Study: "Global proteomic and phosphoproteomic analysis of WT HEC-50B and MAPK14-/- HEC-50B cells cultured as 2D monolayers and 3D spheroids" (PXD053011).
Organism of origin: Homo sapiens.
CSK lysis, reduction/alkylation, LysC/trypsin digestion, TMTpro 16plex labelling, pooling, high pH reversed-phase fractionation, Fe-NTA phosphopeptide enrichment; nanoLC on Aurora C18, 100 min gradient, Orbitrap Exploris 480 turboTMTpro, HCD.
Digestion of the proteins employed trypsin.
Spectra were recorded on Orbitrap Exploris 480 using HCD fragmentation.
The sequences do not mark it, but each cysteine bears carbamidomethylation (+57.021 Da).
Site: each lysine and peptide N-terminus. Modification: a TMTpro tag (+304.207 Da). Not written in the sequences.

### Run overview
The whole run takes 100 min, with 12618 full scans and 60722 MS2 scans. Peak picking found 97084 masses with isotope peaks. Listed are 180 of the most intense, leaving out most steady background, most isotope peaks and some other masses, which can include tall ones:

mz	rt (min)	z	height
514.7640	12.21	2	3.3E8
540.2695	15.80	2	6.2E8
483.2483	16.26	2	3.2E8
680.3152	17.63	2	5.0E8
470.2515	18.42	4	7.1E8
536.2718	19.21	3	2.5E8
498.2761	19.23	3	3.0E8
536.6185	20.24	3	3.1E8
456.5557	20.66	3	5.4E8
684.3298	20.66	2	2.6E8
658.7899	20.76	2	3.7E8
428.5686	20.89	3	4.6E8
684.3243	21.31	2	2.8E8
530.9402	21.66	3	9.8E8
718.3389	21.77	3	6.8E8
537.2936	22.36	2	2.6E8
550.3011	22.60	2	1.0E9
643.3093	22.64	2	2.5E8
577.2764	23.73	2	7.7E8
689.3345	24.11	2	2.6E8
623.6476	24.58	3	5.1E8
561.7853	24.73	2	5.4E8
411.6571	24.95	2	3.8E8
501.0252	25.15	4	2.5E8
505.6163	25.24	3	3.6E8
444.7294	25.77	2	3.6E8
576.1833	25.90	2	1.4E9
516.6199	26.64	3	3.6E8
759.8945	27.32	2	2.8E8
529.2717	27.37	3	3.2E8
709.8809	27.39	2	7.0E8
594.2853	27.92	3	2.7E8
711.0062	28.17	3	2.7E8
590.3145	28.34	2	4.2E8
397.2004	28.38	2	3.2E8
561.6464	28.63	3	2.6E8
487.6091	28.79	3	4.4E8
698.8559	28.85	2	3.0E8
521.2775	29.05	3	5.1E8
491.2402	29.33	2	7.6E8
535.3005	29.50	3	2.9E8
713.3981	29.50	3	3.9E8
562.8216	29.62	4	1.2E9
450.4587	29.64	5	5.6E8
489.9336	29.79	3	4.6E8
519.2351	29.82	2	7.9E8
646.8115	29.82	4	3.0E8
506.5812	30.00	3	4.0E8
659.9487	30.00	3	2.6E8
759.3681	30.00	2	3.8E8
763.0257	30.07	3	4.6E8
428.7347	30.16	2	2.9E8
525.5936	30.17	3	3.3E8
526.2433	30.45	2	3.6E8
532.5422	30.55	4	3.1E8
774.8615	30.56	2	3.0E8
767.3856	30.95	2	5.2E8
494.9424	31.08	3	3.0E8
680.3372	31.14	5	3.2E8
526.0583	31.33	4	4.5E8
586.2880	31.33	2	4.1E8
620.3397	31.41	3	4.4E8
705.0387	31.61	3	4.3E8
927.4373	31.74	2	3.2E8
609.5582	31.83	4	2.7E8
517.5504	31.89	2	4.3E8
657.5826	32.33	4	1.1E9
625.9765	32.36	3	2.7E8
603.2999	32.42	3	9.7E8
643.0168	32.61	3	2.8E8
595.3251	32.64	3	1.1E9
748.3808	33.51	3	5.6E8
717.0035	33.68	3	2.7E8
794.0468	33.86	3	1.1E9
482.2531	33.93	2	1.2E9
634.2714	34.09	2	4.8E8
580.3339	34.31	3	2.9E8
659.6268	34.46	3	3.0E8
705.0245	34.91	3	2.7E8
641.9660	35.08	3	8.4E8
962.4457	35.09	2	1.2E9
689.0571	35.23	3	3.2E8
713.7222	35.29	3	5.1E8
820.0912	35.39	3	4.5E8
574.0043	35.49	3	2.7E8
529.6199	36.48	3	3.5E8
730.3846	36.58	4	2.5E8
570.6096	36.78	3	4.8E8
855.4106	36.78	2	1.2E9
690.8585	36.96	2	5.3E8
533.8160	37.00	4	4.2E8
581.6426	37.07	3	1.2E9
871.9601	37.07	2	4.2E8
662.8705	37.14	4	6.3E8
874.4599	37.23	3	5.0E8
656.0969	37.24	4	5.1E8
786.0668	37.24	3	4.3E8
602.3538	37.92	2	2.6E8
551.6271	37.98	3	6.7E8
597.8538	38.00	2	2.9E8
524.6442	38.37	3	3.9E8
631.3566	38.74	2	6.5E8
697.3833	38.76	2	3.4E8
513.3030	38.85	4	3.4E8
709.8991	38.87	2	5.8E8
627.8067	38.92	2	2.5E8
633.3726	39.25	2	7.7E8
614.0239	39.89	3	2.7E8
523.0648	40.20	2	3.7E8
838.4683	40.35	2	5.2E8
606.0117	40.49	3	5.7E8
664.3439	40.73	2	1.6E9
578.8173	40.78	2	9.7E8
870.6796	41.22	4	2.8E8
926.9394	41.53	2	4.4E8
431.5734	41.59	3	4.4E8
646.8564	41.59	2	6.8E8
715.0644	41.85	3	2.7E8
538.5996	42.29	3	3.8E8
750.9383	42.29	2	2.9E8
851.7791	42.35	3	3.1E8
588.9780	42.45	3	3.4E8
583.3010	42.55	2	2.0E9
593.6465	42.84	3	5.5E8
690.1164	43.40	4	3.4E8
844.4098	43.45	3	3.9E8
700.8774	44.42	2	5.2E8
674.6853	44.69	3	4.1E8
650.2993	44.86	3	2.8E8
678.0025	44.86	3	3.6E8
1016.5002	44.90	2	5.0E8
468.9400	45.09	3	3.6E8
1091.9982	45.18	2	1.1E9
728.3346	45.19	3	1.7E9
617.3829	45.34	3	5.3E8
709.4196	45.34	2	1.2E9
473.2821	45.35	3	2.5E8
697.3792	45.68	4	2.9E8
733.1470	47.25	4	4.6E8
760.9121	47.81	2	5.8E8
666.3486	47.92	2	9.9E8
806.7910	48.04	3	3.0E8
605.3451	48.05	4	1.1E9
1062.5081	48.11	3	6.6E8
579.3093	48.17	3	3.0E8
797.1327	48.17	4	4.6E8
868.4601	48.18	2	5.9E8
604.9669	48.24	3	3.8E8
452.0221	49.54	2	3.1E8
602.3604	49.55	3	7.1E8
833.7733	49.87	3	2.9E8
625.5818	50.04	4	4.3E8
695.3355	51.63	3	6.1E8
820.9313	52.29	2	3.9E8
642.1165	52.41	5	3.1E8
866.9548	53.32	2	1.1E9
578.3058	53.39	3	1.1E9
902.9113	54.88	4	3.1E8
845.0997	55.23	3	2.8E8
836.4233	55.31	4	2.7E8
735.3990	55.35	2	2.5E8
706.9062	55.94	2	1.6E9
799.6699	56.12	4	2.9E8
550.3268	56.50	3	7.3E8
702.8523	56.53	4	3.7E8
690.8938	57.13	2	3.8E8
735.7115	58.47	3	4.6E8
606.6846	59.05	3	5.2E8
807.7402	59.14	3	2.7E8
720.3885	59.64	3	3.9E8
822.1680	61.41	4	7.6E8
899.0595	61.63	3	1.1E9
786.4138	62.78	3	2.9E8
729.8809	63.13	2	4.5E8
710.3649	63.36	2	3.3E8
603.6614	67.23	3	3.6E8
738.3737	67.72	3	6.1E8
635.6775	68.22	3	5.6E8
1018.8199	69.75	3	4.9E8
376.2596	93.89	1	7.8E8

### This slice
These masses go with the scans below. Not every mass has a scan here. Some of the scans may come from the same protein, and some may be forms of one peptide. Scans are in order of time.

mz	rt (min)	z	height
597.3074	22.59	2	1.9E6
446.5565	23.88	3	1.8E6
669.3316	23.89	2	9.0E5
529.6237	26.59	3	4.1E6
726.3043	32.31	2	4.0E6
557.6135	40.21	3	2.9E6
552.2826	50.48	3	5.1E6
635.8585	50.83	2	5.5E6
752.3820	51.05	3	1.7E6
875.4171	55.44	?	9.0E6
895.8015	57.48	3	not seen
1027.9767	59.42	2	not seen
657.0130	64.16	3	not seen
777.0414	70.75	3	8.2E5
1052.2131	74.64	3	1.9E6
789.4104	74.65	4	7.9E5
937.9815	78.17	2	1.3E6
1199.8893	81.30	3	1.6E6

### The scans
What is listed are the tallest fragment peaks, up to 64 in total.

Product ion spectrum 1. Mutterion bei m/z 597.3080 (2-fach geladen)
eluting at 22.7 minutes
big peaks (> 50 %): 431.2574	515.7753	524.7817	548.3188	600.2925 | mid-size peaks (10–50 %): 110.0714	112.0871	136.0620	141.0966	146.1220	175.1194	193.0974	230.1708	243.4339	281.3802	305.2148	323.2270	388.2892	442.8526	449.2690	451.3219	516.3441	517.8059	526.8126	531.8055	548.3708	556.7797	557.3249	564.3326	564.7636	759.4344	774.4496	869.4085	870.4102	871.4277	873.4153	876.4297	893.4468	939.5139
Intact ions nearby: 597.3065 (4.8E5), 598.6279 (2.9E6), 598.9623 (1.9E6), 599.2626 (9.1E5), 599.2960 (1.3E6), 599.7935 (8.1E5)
Hits: no peptide assigned

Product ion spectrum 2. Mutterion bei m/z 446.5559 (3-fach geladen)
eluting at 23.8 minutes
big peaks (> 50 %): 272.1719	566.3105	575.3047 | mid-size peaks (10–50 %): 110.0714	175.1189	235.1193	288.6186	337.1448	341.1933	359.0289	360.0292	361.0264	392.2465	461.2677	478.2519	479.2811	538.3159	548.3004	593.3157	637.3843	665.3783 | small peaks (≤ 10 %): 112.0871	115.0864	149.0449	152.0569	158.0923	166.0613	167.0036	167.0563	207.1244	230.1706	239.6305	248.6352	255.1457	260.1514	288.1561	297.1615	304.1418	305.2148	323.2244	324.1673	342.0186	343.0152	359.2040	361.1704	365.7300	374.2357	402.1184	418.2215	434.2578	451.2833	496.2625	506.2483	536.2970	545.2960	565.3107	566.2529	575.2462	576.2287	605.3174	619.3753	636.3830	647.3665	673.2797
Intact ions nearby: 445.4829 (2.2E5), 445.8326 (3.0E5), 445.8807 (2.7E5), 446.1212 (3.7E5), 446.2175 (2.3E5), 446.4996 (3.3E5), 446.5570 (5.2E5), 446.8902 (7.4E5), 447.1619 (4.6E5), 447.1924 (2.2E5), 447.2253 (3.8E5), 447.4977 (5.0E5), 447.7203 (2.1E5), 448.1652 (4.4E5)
Hits:
  SSSVPHS[Phospho]PR [0.99]
Protein: FERM domain-containing protein 4B (FRMD4B, Q9Y2L6)
Identified fragments: 110.0714: H immonium, 112.0871: R-17 immonium, 158.0923: y1-17, 175.1189: y1, 207.1244: internal PH-28, 235.1193: internal PH, 239.6305: y4-98^2, 255.1457: y2-17, 272.1719: y2, 288.1561: y5-98^2, 288.6186: y4^2, 305.2148: cleaved tag, 337.1448: y5^2, 341.1933: y3-98, 392.2465: b1, 402.1184: internal PHS[Phospho], 451.2833: a2, 461.2677: b2-18, 478.2519: y4-98, 479.2811: b2, 538.3159: a3, 548.3004: b3-18, 566.3105: b3, 575.3047: y5-98, 576.2287: y4, 637.3843: a4, 647.3665: b4-18, 665.3783: b4, 673.2797: y5

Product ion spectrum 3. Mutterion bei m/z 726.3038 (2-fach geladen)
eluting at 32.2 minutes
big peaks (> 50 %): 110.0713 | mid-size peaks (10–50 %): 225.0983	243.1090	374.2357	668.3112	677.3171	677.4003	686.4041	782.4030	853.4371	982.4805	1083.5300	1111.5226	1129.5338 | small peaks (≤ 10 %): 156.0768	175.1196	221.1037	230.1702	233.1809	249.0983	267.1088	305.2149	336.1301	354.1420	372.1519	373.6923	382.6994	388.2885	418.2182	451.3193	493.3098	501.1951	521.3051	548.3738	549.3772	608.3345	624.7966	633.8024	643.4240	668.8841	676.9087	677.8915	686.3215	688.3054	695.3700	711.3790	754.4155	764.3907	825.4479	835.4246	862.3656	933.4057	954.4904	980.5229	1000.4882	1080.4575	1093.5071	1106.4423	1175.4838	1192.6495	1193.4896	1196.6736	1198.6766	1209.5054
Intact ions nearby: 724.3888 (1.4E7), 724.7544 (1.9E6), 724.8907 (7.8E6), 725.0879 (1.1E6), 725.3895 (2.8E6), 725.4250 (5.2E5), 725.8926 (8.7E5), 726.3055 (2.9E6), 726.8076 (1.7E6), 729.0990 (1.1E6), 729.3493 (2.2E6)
Hits:
  S[Phospho]FSSSAEEHS [0.98]
Protein: Small glutamine-rich tetratricopeptide repeat-containing protein beta (SGTB, Q96EQ0)
Identified fragments: 110.0713: H immonium, 225.0983: y2-18, 243.1090: y2, 249.0983: internal EH-18, 267.1088: internal EH, 305.2149: cleaved tag, 354.1420: y3-18, 372.1519: y3, 501.1951: y4, 521.3051: b2-98, 608.3345: b3-98, 624.7966: b9-98^2, 677.3171: precursor-98^2, 688.3054: b3-18, 695.3700: b4-98, 782.4030: b5-98, 853.4371: b6-98, 862.3656: b5-18, 933.4057: b6-18, 982.4805: b7-98, 1080.4575: b7, 1111.5226: b8-98, 1209.5054: b8

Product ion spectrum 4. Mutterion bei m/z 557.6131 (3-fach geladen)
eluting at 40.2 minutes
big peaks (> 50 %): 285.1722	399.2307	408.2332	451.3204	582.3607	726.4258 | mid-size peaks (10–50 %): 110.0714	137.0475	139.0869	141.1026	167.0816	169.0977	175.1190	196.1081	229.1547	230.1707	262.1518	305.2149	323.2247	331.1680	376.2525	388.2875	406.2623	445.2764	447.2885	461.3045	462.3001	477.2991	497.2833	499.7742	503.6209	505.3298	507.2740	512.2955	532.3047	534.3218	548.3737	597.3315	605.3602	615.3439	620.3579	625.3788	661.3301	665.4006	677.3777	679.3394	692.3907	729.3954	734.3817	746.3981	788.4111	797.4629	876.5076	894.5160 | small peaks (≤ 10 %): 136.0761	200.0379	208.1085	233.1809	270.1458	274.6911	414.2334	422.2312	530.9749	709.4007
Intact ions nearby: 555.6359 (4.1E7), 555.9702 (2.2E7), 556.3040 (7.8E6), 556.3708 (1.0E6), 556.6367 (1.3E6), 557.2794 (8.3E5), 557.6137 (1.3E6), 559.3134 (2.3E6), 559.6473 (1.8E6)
Hits:
  AS[Phospho]SM[Oxidation]PATLLHSR [0.50]
  ASS[Phospho]M[Oxidation]PATLLHSR [0.50]
The peaks do not settle the modification site.
Protein: KN motif and ankyrin repeat domain-containing protein 4 (KANK4, Q5T7N3)
Identified fragments under the best match: 110.0714: H immonium, 175.1190: y1, 262.1518: y2, 270.1458: internal PAT, 305.2149: cleaved tag, 376.2525: b1, 399.2307: y7^2, 445.2764: b2-98, 512.2955: y4, 532.3047: b3-98, 625.3788: y5, 679.3394: b4-98, 709.4007: y6-17, 726.4258: y6, 797.4629: y7, 876.5076: y8-18, 894.5160: y8

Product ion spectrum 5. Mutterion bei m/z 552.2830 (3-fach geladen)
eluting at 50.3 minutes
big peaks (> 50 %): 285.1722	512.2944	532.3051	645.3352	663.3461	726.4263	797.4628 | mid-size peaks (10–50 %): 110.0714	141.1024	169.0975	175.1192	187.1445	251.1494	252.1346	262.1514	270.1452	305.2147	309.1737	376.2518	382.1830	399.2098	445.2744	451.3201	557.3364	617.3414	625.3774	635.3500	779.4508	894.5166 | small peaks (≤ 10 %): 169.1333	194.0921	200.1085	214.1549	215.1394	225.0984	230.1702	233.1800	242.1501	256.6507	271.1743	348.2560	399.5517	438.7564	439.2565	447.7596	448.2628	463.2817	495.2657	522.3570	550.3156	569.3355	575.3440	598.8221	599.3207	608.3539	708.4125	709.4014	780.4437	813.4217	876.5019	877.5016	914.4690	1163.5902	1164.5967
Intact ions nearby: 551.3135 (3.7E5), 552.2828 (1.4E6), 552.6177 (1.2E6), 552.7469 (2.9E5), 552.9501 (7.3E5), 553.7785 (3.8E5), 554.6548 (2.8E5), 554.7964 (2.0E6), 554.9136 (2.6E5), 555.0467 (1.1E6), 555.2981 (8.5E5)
Hits:
  ASS[Phospho]MPATLLHSR [0.95]
Protein: KN motif and ankyrin repeat domain-containing protein 4 (KANK4, Q5T7N3)
Identified fragments: 110.0714: H immonium, 141.1024: internal PA-28, 169.0975: internal PA, 175.1192: y1, 187.1445: internal TL-28, 200.1085: y3^2, 215.1394: internal TL, 225.0984: internal HS, 251.1494: internal LH, 252.1346: internal PAT-18, 256.6507: y4^2, 262.1514: y2, 270.1452: internal PAT, 305.2147: cleaved tag, 348.2560: a1, 376.2518: b1, 382.1830: y3-17, 399.2098: y3, 438.7564: y8-18^2, 439.2565: y8-18^2 M+1, 445.2744: b2-18, 447.7596: y8^2, 463.2817: b2, 495.2657: y4-17, 512.2944: y4, 532.3051: b3-98, 608.3539: y5-17, 625.3774: y5, 663.3461: b4-98, 708.4125: y6-18, 709.4014: y6-17, 726.4263: y6, 779.4508: y7-18, 780.4437: y7-17, 797.4628: y7, 876.5019: y8-18, 877.5016: y8-18 M+1, 894.5166: y8

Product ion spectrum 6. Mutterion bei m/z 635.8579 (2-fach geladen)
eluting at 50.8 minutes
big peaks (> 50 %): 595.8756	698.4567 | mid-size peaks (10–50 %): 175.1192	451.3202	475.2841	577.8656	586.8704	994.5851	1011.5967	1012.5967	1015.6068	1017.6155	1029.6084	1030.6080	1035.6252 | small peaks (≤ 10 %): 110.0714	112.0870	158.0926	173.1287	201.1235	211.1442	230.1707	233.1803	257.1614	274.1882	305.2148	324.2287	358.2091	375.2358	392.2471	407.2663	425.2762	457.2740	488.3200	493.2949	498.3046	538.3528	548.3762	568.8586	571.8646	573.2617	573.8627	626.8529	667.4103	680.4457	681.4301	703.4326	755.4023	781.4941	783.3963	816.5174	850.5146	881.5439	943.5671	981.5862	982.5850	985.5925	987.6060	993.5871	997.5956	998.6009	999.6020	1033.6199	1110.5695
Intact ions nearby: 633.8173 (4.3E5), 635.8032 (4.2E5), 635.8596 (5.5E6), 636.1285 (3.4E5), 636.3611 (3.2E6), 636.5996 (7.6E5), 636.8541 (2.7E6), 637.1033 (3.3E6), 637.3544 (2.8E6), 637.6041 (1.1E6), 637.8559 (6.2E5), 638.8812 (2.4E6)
Hits:
  SIPT[Phospho]LISR [0.55]
Protein: Regulator of chromosome condensation (RCC1, P18754), if the peptide is right
Identified fragments: 112.0870: R-17 immonium, 158.0926: y1-17, 175.1192: y1, 305.2148: cleaved tag, 358.2091: y3-17, 375.2358: y3, 392.2471: b1, 488.3200: y4, 586.8704: precursor-98^2, 626.8529: precursor-18^2, 755.4023: a4, 781.4941: y7-98, 783.3963: b4

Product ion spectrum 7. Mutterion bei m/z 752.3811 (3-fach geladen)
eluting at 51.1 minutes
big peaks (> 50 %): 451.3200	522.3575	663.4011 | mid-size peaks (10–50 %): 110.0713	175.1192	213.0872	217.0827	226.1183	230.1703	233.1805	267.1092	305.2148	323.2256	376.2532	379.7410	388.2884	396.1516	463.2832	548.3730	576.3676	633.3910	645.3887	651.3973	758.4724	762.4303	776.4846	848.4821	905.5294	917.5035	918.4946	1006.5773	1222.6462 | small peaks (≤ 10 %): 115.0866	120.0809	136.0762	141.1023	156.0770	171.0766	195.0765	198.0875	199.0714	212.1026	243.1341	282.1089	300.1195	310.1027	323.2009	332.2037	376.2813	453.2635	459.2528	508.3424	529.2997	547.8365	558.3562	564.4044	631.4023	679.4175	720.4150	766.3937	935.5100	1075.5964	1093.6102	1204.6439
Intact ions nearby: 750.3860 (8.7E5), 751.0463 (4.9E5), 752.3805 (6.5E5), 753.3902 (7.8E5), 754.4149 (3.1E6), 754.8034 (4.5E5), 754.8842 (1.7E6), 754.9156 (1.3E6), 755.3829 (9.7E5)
Hits:
  ASLSLETSESS[Phospho]QEAK [0.75]
  ASLSLETSES[Phospho]SQEAK [0.25]
The peaks do not settle the modification site.
Protein: Inositol hexakisphosphate kinase 1 (IP6K1, Q92551)
Identified fragments under the best match: 199.0714: internal SE-18, 217.0827: internal SE, 243.1341: internal LE, 305.2148: cleaved tag, 376.2532: b1, 451.3200: y1, 463.2832: b2, 522.3575: y2, 548.3730: a3, 558.3562: b3-18, 576.3676: b3, 633.3910: y3-18, 645.3887: b4-18, 651.3973: y3, 663.4011: b4, 758.4724: b5-18, 762.4303: y4-17, 776.4846: b5, 848.4821: y5-98, 905.5294: b6, 935.5100: y6-98, 1006.5773: b7, 1075.5964: b8-18, 1093.6102: b8, 1204.6439: b9-18, 1222.6462: b9

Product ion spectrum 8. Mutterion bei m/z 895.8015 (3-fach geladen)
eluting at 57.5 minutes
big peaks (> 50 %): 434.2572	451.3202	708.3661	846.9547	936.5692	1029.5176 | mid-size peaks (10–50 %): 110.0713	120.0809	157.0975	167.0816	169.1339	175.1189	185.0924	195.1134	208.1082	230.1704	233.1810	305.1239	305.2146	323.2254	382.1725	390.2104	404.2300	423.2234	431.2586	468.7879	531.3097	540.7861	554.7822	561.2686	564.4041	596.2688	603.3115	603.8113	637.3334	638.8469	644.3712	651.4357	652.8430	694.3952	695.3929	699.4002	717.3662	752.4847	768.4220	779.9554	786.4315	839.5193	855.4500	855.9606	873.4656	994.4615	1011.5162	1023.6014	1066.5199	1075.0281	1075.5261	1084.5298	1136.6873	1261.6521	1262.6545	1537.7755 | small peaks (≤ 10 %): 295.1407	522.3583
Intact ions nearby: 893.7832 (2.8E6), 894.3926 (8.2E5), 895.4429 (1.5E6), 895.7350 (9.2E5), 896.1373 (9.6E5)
Hits:
  EPPASSSS[Phospho]PPVEISPSTSLK [0.85]
  EPPASSS[Phospho]SPPVEISPSTSLK [0.15]
The peaks do not settle the modification site.
Protein: KN motif and ankyrin repeat domain-containing protein 4 (KANK4, Q5T7N3)
Identified fragments under the best match: 157.0975: internal SP-28, 167.0816: internal SP-18, 185.0924: internal SP, 195.1134: internal PP, 305.2146: cleaved tag, 423.2234: internal PPVE, 434.2572: b1, 451.3202: y1, 468.7879: y6^2, 531.3097: b2, 564.4041: y2, 651.4357: y3, 699.4002: b4, 752.4847: y4, 768.4220: b5-18, 779.9554: y12^2, 786.4315: b5, 839.5193: y5, 855.4500: b6-18, 873.4656: b6, 936.5692: y6, 1023.6014: y7, 1029.5176: y17^2, 1136.6873: y8

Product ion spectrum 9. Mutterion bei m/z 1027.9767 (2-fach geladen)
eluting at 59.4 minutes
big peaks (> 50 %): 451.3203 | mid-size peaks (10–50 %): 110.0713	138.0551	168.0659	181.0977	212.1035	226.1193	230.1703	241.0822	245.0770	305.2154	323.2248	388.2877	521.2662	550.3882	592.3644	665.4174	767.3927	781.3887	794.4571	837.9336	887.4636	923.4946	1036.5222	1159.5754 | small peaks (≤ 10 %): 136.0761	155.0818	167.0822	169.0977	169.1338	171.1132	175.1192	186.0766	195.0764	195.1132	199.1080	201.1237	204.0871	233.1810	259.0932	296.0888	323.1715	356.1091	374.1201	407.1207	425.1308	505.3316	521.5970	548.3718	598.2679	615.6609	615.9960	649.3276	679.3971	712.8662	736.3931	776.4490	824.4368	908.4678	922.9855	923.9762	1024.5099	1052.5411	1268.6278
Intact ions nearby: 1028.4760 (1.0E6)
Hits: no reliable match

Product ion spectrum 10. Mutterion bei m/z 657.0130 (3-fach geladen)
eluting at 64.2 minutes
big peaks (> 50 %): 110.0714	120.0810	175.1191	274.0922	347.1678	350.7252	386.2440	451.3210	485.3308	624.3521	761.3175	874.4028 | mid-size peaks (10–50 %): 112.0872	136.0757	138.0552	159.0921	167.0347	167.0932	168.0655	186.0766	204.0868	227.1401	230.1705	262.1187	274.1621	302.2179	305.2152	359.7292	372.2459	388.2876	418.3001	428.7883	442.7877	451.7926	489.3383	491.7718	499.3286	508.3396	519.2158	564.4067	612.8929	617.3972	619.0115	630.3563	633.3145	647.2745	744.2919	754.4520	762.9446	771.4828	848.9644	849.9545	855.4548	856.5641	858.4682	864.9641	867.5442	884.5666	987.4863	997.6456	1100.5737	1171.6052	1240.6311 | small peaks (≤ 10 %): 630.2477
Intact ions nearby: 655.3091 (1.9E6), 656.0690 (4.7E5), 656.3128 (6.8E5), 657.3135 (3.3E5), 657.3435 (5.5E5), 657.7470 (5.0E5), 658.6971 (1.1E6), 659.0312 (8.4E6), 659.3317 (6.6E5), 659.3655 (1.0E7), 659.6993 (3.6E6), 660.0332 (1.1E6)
Hits:
  RGIS[Phospho]ALLLNQGDGDR [0.99]
Protein: Sodium/calcium exchanger 2 (SLC8A2, Q9UPR5)
Identified fragments: 112.0872: R-17 immonium, 175.1191: y1, 305.2152: cleaved tag, 347.1678: y3, 350.7252: b4-98^2, 386.2440: b5-98^2, 442.7877: b6-98^2, 491.7718: b6^2, 499.3286: b7-98^2, 519.2158: y5, 612.8929: b9-98^2, 624.3521: precursor-98^3, 630.2477: y6-17, 647.2745: y6, 744.2919: y7-17, 761.3175: y7, 762.9446: b12-98^2, 771.4828: b5-98, 848.9644: b14-98^2, 874.4028: y8, 884.5666: b6-98, 987.4863: y9, 997.6456: b7-98, 1100.5737: y10, 1171.6052: y11, 1240.6311: y12-98

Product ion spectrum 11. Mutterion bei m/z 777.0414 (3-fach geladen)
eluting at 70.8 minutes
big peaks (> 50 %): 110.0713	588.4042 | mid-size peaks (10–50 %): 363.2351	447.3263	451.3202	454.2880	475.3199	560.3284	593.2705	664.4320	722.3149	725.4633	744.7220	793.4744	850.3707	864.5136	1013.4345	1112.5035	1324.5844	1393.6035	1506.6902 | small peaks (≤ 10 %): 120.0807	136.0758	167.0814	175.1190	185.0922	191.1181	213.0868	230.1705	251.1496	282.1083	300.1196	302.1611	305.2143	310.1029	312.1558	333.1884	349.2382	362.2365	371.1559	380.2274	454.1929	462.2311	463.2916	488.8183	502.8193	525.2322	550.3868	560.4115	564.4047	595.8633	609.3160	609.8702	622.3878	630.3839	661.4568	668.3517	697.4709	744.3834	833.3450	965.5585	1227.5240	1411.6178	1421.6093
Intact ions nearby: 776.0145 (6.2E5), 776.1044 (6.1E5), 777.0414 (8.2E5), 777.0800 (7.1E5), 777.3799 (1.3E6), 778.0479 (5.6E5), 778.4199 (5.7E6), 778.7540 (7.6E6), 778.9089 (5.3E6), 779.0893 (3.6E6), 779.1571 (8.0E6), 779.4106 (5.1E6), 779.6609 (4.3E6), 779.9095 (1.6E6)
Hits:
  GILHLS[Phospho]PDVYQEMEASR [0.90]
Protein: Double-stranded RNA-binding protein Staufen homolog 2 (STAU2, Q9NUL3)
Identified fragments: 110.0713: H immonium, 136.0758: Y immonium, 175.1190: y1, 185.0922: internal PD-28, 213.0868: internal PD, 251.1496: internal LH, 305.2143: cleaved tag, 312.1558: internal PDV, 333.1884: y3, 362.2365: b1, 363.2351: b4^2, 447.3263: a2, 454.2880: b6-98^2, 462.2311: y4, 475.3199: b2, 502.8193: b7-98^2, 560.3284: b8-98^2, 560.4115: a3, 588.4042: b3, 593.2705: y5, 609.3160: b8^2, 697.4709: a4, 722.3149: y6, 725.4633: b4, 744.3834: precursor-98^3, 744.7220: precursor-98^3 M+1, 833.3450: y7-17, 850.3707: y7, 1013.4345: y8, 1112.5035: y9, 1227.5240: y10, 1324.5844: y11, 1393.6035: y12-98, 1506.6902: y13-98

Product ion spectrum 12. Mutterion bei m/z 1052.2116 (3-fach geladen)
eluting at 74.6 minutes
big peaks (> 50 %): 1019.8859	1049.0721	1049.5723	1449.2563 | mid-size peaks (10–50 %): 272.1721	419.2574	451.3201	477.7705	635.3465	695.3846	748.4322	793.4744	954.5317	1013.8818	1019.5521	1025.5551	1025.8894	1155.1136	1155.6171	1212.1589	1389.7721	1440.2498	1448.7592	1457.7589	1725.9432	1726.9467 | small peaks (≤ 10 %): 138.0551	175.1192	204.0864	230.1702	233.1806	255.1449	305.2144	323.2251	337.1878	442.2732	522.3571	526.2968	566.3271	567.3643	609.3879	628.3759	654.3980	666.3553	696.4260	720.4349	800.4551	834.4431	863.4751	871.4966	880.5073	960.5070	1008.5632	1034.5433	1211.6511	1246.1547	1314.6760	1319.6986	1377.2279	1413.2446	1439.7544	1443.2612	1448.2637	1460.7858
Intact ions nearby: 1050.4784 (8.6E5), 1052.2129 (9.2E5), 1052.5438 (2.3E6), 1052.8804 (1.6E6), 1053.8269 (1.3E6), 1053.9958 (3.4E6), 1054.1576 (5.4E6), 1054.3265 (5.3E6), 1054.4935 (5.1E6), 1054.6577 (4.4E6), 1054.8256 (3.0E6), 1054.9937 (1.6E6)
Hits:
  NFS[Phospho]LPDSGARPPAAPPLQNWSPVVPR [0.99]
Protein: KN motif and ankyrin repeat domain-containing protein 4 (KANK4, Q5T7N3)
Identified fragments: 175.1192: y1, 255.1449: y2-17, 272.1721: y2, 305.2144: cleaved tag, 337.1878: internal PPAA, 419.2574: b1, 566.3271: b2, 567.3643: y5, 635.3465: b3-98, 654.3980: y6, 666.3553: b10-98^2, 695.3846: y12^2, 748.4322: b4-98, 834.4431: b14-98^2, 863.4751: y16^2, 954.5317: y8, 960.5070: b6-98, 1019.5521: precursor-98^3, 1019.8859: precursor-98^3 M+1, 1049.0721: y20^2, 1049.5723: y20^2 M+1, 1155.1136: y22^2, 1155.6171: y22^2 M+1, 1211.6511: y23^2, 1212.1589: y23^2 M+1, 1246.1547: y24-98^2, 1319.6986: y25-98^2, 1389.7721: y12, 1460.7858: y13, 1725.9432: y16, 1726.9467: y16 M+1

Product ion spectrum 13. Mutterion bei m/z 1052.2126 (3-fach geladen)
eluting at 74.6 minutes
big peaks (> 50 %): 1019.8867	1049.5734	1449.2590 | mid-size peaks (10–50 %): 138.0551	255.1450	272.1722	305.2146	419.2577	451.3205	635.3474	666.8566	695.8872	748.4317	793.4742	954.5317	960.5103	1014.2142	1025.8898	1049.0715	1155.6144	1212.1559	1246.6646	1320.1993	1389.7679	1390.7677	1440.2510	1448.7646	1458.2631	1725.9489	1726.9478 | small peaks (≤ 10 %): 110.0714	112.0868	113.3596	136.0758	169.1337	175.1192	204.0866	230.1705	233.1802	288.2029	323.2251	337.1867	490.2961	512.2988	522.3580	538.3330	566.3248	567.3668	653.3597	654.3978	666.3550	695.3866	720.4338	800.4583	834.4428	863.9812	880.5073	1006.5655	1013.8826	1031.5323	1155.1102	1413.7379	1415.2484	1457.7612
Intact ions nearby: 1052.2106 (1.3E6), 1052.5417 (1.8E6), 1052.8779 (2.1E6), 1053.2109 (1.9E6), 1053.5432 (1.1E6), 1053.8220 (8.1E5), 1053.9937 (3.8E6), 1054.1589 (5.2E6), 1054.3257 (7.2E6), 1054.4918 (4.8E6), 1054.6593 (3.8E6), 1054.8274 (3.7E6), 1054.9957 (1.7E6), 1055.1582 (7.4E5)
Same precursor as scan 12 and at about the same time. Shared peaks include that scan's y2, y5, y6, y12, y12^2, y16, y20^2 and y22^2.
Hits:
  NFS[Phospho]LPDSGARPPAAPPLQNWSPVVPR [0.90]
Protein: KN motif and ankyrin repeat domain-containing protein 4 (KANK4, Q5T7N3)
Identified fragments: 112.0868: R-17 immonium, 175.1192: y1, 255.1450: y2-17, 272.1722: y2, 305.2146: cleaved tag, 337.1867: internal PPAA, 419.2577: b1, 538.3330: a2, 566.3248: b2, 567.3668: y5, 635.3474: b3-98, 654.3978: y6, 666.3550: b10-98^2, 666.8566: b10-98^2 M+1, 695.3866: y12^2, 695.8872: y12^2 M+1, 748.4317: b4-98, 834.4428: b14-98^2, 960.5103: b6-98, 1049.0715: y20^2, 1155.1102: y22^2, 1389.7679: y12, 1390.7677: y12 M+1, 1725.9489: y16, 1726.9478: y16 M+1

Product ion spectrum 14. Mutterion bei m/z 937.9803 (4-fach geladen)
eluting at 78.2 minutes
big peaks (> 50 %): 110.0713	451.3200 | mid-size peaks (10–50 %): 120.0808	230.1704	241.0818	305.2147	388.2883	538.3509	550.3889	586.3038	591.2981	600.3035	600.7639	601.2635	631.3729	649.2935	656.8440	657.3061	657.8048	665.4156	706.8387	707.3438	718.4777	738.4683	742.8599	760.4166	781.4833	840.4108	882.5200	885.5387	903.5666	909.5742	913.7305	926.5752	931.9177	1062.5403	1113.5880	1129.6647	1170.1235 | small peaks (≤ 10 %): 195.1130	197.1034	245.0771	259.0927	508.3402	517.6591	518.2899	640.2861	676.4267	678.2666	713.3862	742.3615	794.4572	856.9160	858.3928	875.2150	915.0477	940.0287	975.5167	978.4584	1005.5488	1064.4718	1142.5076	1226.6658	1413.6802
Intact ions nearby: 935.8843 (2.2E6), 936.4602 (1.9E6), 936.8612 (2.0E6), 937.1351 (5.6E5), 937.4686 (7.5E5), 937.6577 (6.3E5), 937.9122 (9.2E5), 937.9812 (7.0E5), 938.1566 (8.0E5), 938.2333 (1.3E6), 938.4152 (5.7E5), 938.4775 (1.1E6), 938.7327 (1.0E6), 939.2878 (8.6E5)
Hits:
  SGS[Phospho]LESQSHLLSEMDSDKPFFSLSK [0.65]
  S[Phospho]GSLESQSHLLSEMDSDKPFFSLSK [0.35]
The peaks do not settle the modification site.
Protein: FERM domain-containing protein 4B (FRMD4B, Q9Y2L6)
Identified fragments under the best match: 110.0713: H immonium, 120.0808: F immonium, 305.2147: cleaved tag, 451.3200: y1, 518.2899: b3-98, 538.3509: y2, 600.3035: b9-98^2, 631.3729: b4-98, 640.2861: b9-18^2, 649.2935: b9^2, 656.8440: b10-98^2, 713.3862: b11-98^2, 738.4683: y4, 760.4166: b5-98, 781.4833: y8^2, 858.3928: b5, 882.5200: y10^2, 885.5387: y5, 940.0287: y11^2, 975.5167: b7-98, 1005.5488: y12^2, 1062.5403: b8-98, 1113.5880: y14^2, 1129.6647: y7, 1142.5076: b8-18, 1170.1235: y15^2, 1226.6658: y16^2

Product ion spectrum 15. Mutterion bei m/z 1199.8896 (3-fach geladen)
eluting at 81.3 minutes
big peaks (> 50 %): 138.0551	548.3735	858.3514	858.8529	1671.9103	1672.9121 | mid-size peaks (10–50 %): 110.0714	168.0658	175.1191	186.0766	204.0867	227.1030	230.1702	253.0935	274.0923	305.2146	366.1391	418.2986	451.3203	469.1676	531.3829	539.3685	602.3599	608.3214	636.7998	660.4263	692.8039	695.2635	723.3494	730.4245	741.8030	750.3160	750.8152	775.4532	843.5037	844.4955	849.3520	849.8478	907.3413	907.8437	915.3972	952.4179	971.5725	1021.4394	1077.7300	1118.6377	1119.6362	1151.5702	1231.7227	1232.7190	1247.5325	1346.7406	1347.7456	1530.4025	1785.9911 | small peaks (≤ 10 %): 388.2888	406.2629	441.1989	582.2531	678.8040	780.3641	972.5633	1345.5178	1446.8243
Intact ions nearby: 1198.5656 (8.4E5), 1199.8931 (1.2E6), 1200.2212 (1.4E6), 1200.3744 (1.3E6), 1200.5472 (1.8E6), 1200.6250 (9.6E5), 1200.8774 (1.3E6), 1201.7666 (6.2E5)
Hits:
  TSDDGGDS[Phospho]PEHDTDIPEVDLFQLQVNTLR [0.99]
Protein: Histone deacetylase complex subunit SAP30L (SAP30L, Q9HAJ7)
Identified fragments: 110.0714: H immonium, 175.1191: y1, 305.2146: cleaved tag, 406.2629: b1, 441.1989: internal PEVD, 469.1676: internal HDTD, 602.3599: y5, 608.3214: b3, 692.8039: b11-98^2, 695.2635: internal PEHDTD, 723.3494: b4, 730.4245: y6, 741.8030: b11^2, 750.3160: b12-98^2, 750.8152: b12-98^2 M+1, 780.3641: b5, 843.5037: y7, 858.3514: b14-98^2, 858.8529: b14-98^2 M+1, 907.3413: b14^2, 907.8437: b14^2 M+1, 952.4179: b7, 971.5725: y8, 1021.4394: b8-98, 1118.6377: y9, 1119.6362: y9 M+1, 1231.7227: y10, 1232.7190: y10 M+1, 1247.5325: b10-98, 1345.5178: b10, 1346.7406: y11, 1347.7456: y11 M+1, 1671.9103: y14, 1672.9121: y14 M+1

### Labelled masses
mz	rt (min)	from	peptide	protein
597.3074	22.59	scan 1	unlabelled	-
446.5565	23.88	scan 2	SSSVPHS[Phospho]PR	FRMD4B
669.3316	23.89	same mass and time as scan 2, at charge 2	SSSVPHS[Phospho]PR	FRMD4B
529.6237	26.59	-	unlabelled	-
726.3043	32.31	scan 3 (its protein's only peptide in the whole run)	S[Phospho]FSSSAEEHS	SGTB (rests on one peptide)
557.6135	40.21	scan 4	AS[Phospho]SM[Oxidation]PATLLHSR (site uncertain)	KANK4
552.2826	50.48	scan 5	ASS[Phospho]MPATLLHSR	KANK4
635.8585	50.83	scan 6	SIPT[Phospho]LISR (uncertain)	RCC1, if the peptide is right
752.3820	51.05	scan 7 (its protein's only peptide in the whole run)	ASLSLETSESS[Phospho]QEAK (site uncertain)	IP6K1 (rests on one peptide)
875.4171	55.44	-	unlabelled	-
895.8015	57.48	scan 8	EPPASSSS[Phospho]PPVEISPSTSLK (site uncertain)	KANK4
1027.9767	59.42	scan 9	unlabelled	-
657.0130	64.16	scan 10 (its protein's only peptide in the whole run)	RGIS[Phospho]ALLLNQGDGDR	SLC8A2 (rests on one peptide)
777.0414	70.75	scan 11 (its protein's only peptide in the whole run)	GILHLS[Phospho]PDVYQEMEASR	STAU2 (rests on one peptide)
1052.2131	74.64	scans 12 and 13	NFS[Phospho]LPDSGARPPAAPPLQNWSPVVPR	KANK4
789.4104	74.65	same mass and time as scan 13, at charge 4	NFS[Phospho]LPDSGARPPAAPPLQNWSPVVPR	KANK4
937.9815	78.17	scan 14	SGS[Phospho]LESQSHLLSEMDSDKPFFSLSK (site uncertain)	FRMD4B
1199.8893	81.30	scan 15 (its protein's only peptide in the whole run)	TSDDGGDS[Phospho]PEHDTDIPEVDLFQLQVNTLR	SAP30L (rests on one peptide)

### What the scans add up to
- Scans 2 and 14: 2 peptides of FERM domain-containing protein 4B (FRMD4B, Q9Y2L6). These scans cover residues 602-610 and 692-716 of its 1034 residues.
- Scans 4, 5, 8, 12 and 13: 3 peptides of KN motif and ankyrin repeat domain-containing protein 4 (KANK4, Q5T7N3). These scans cover residues 72-97, 162-173 and 623-642 of its 995 residues.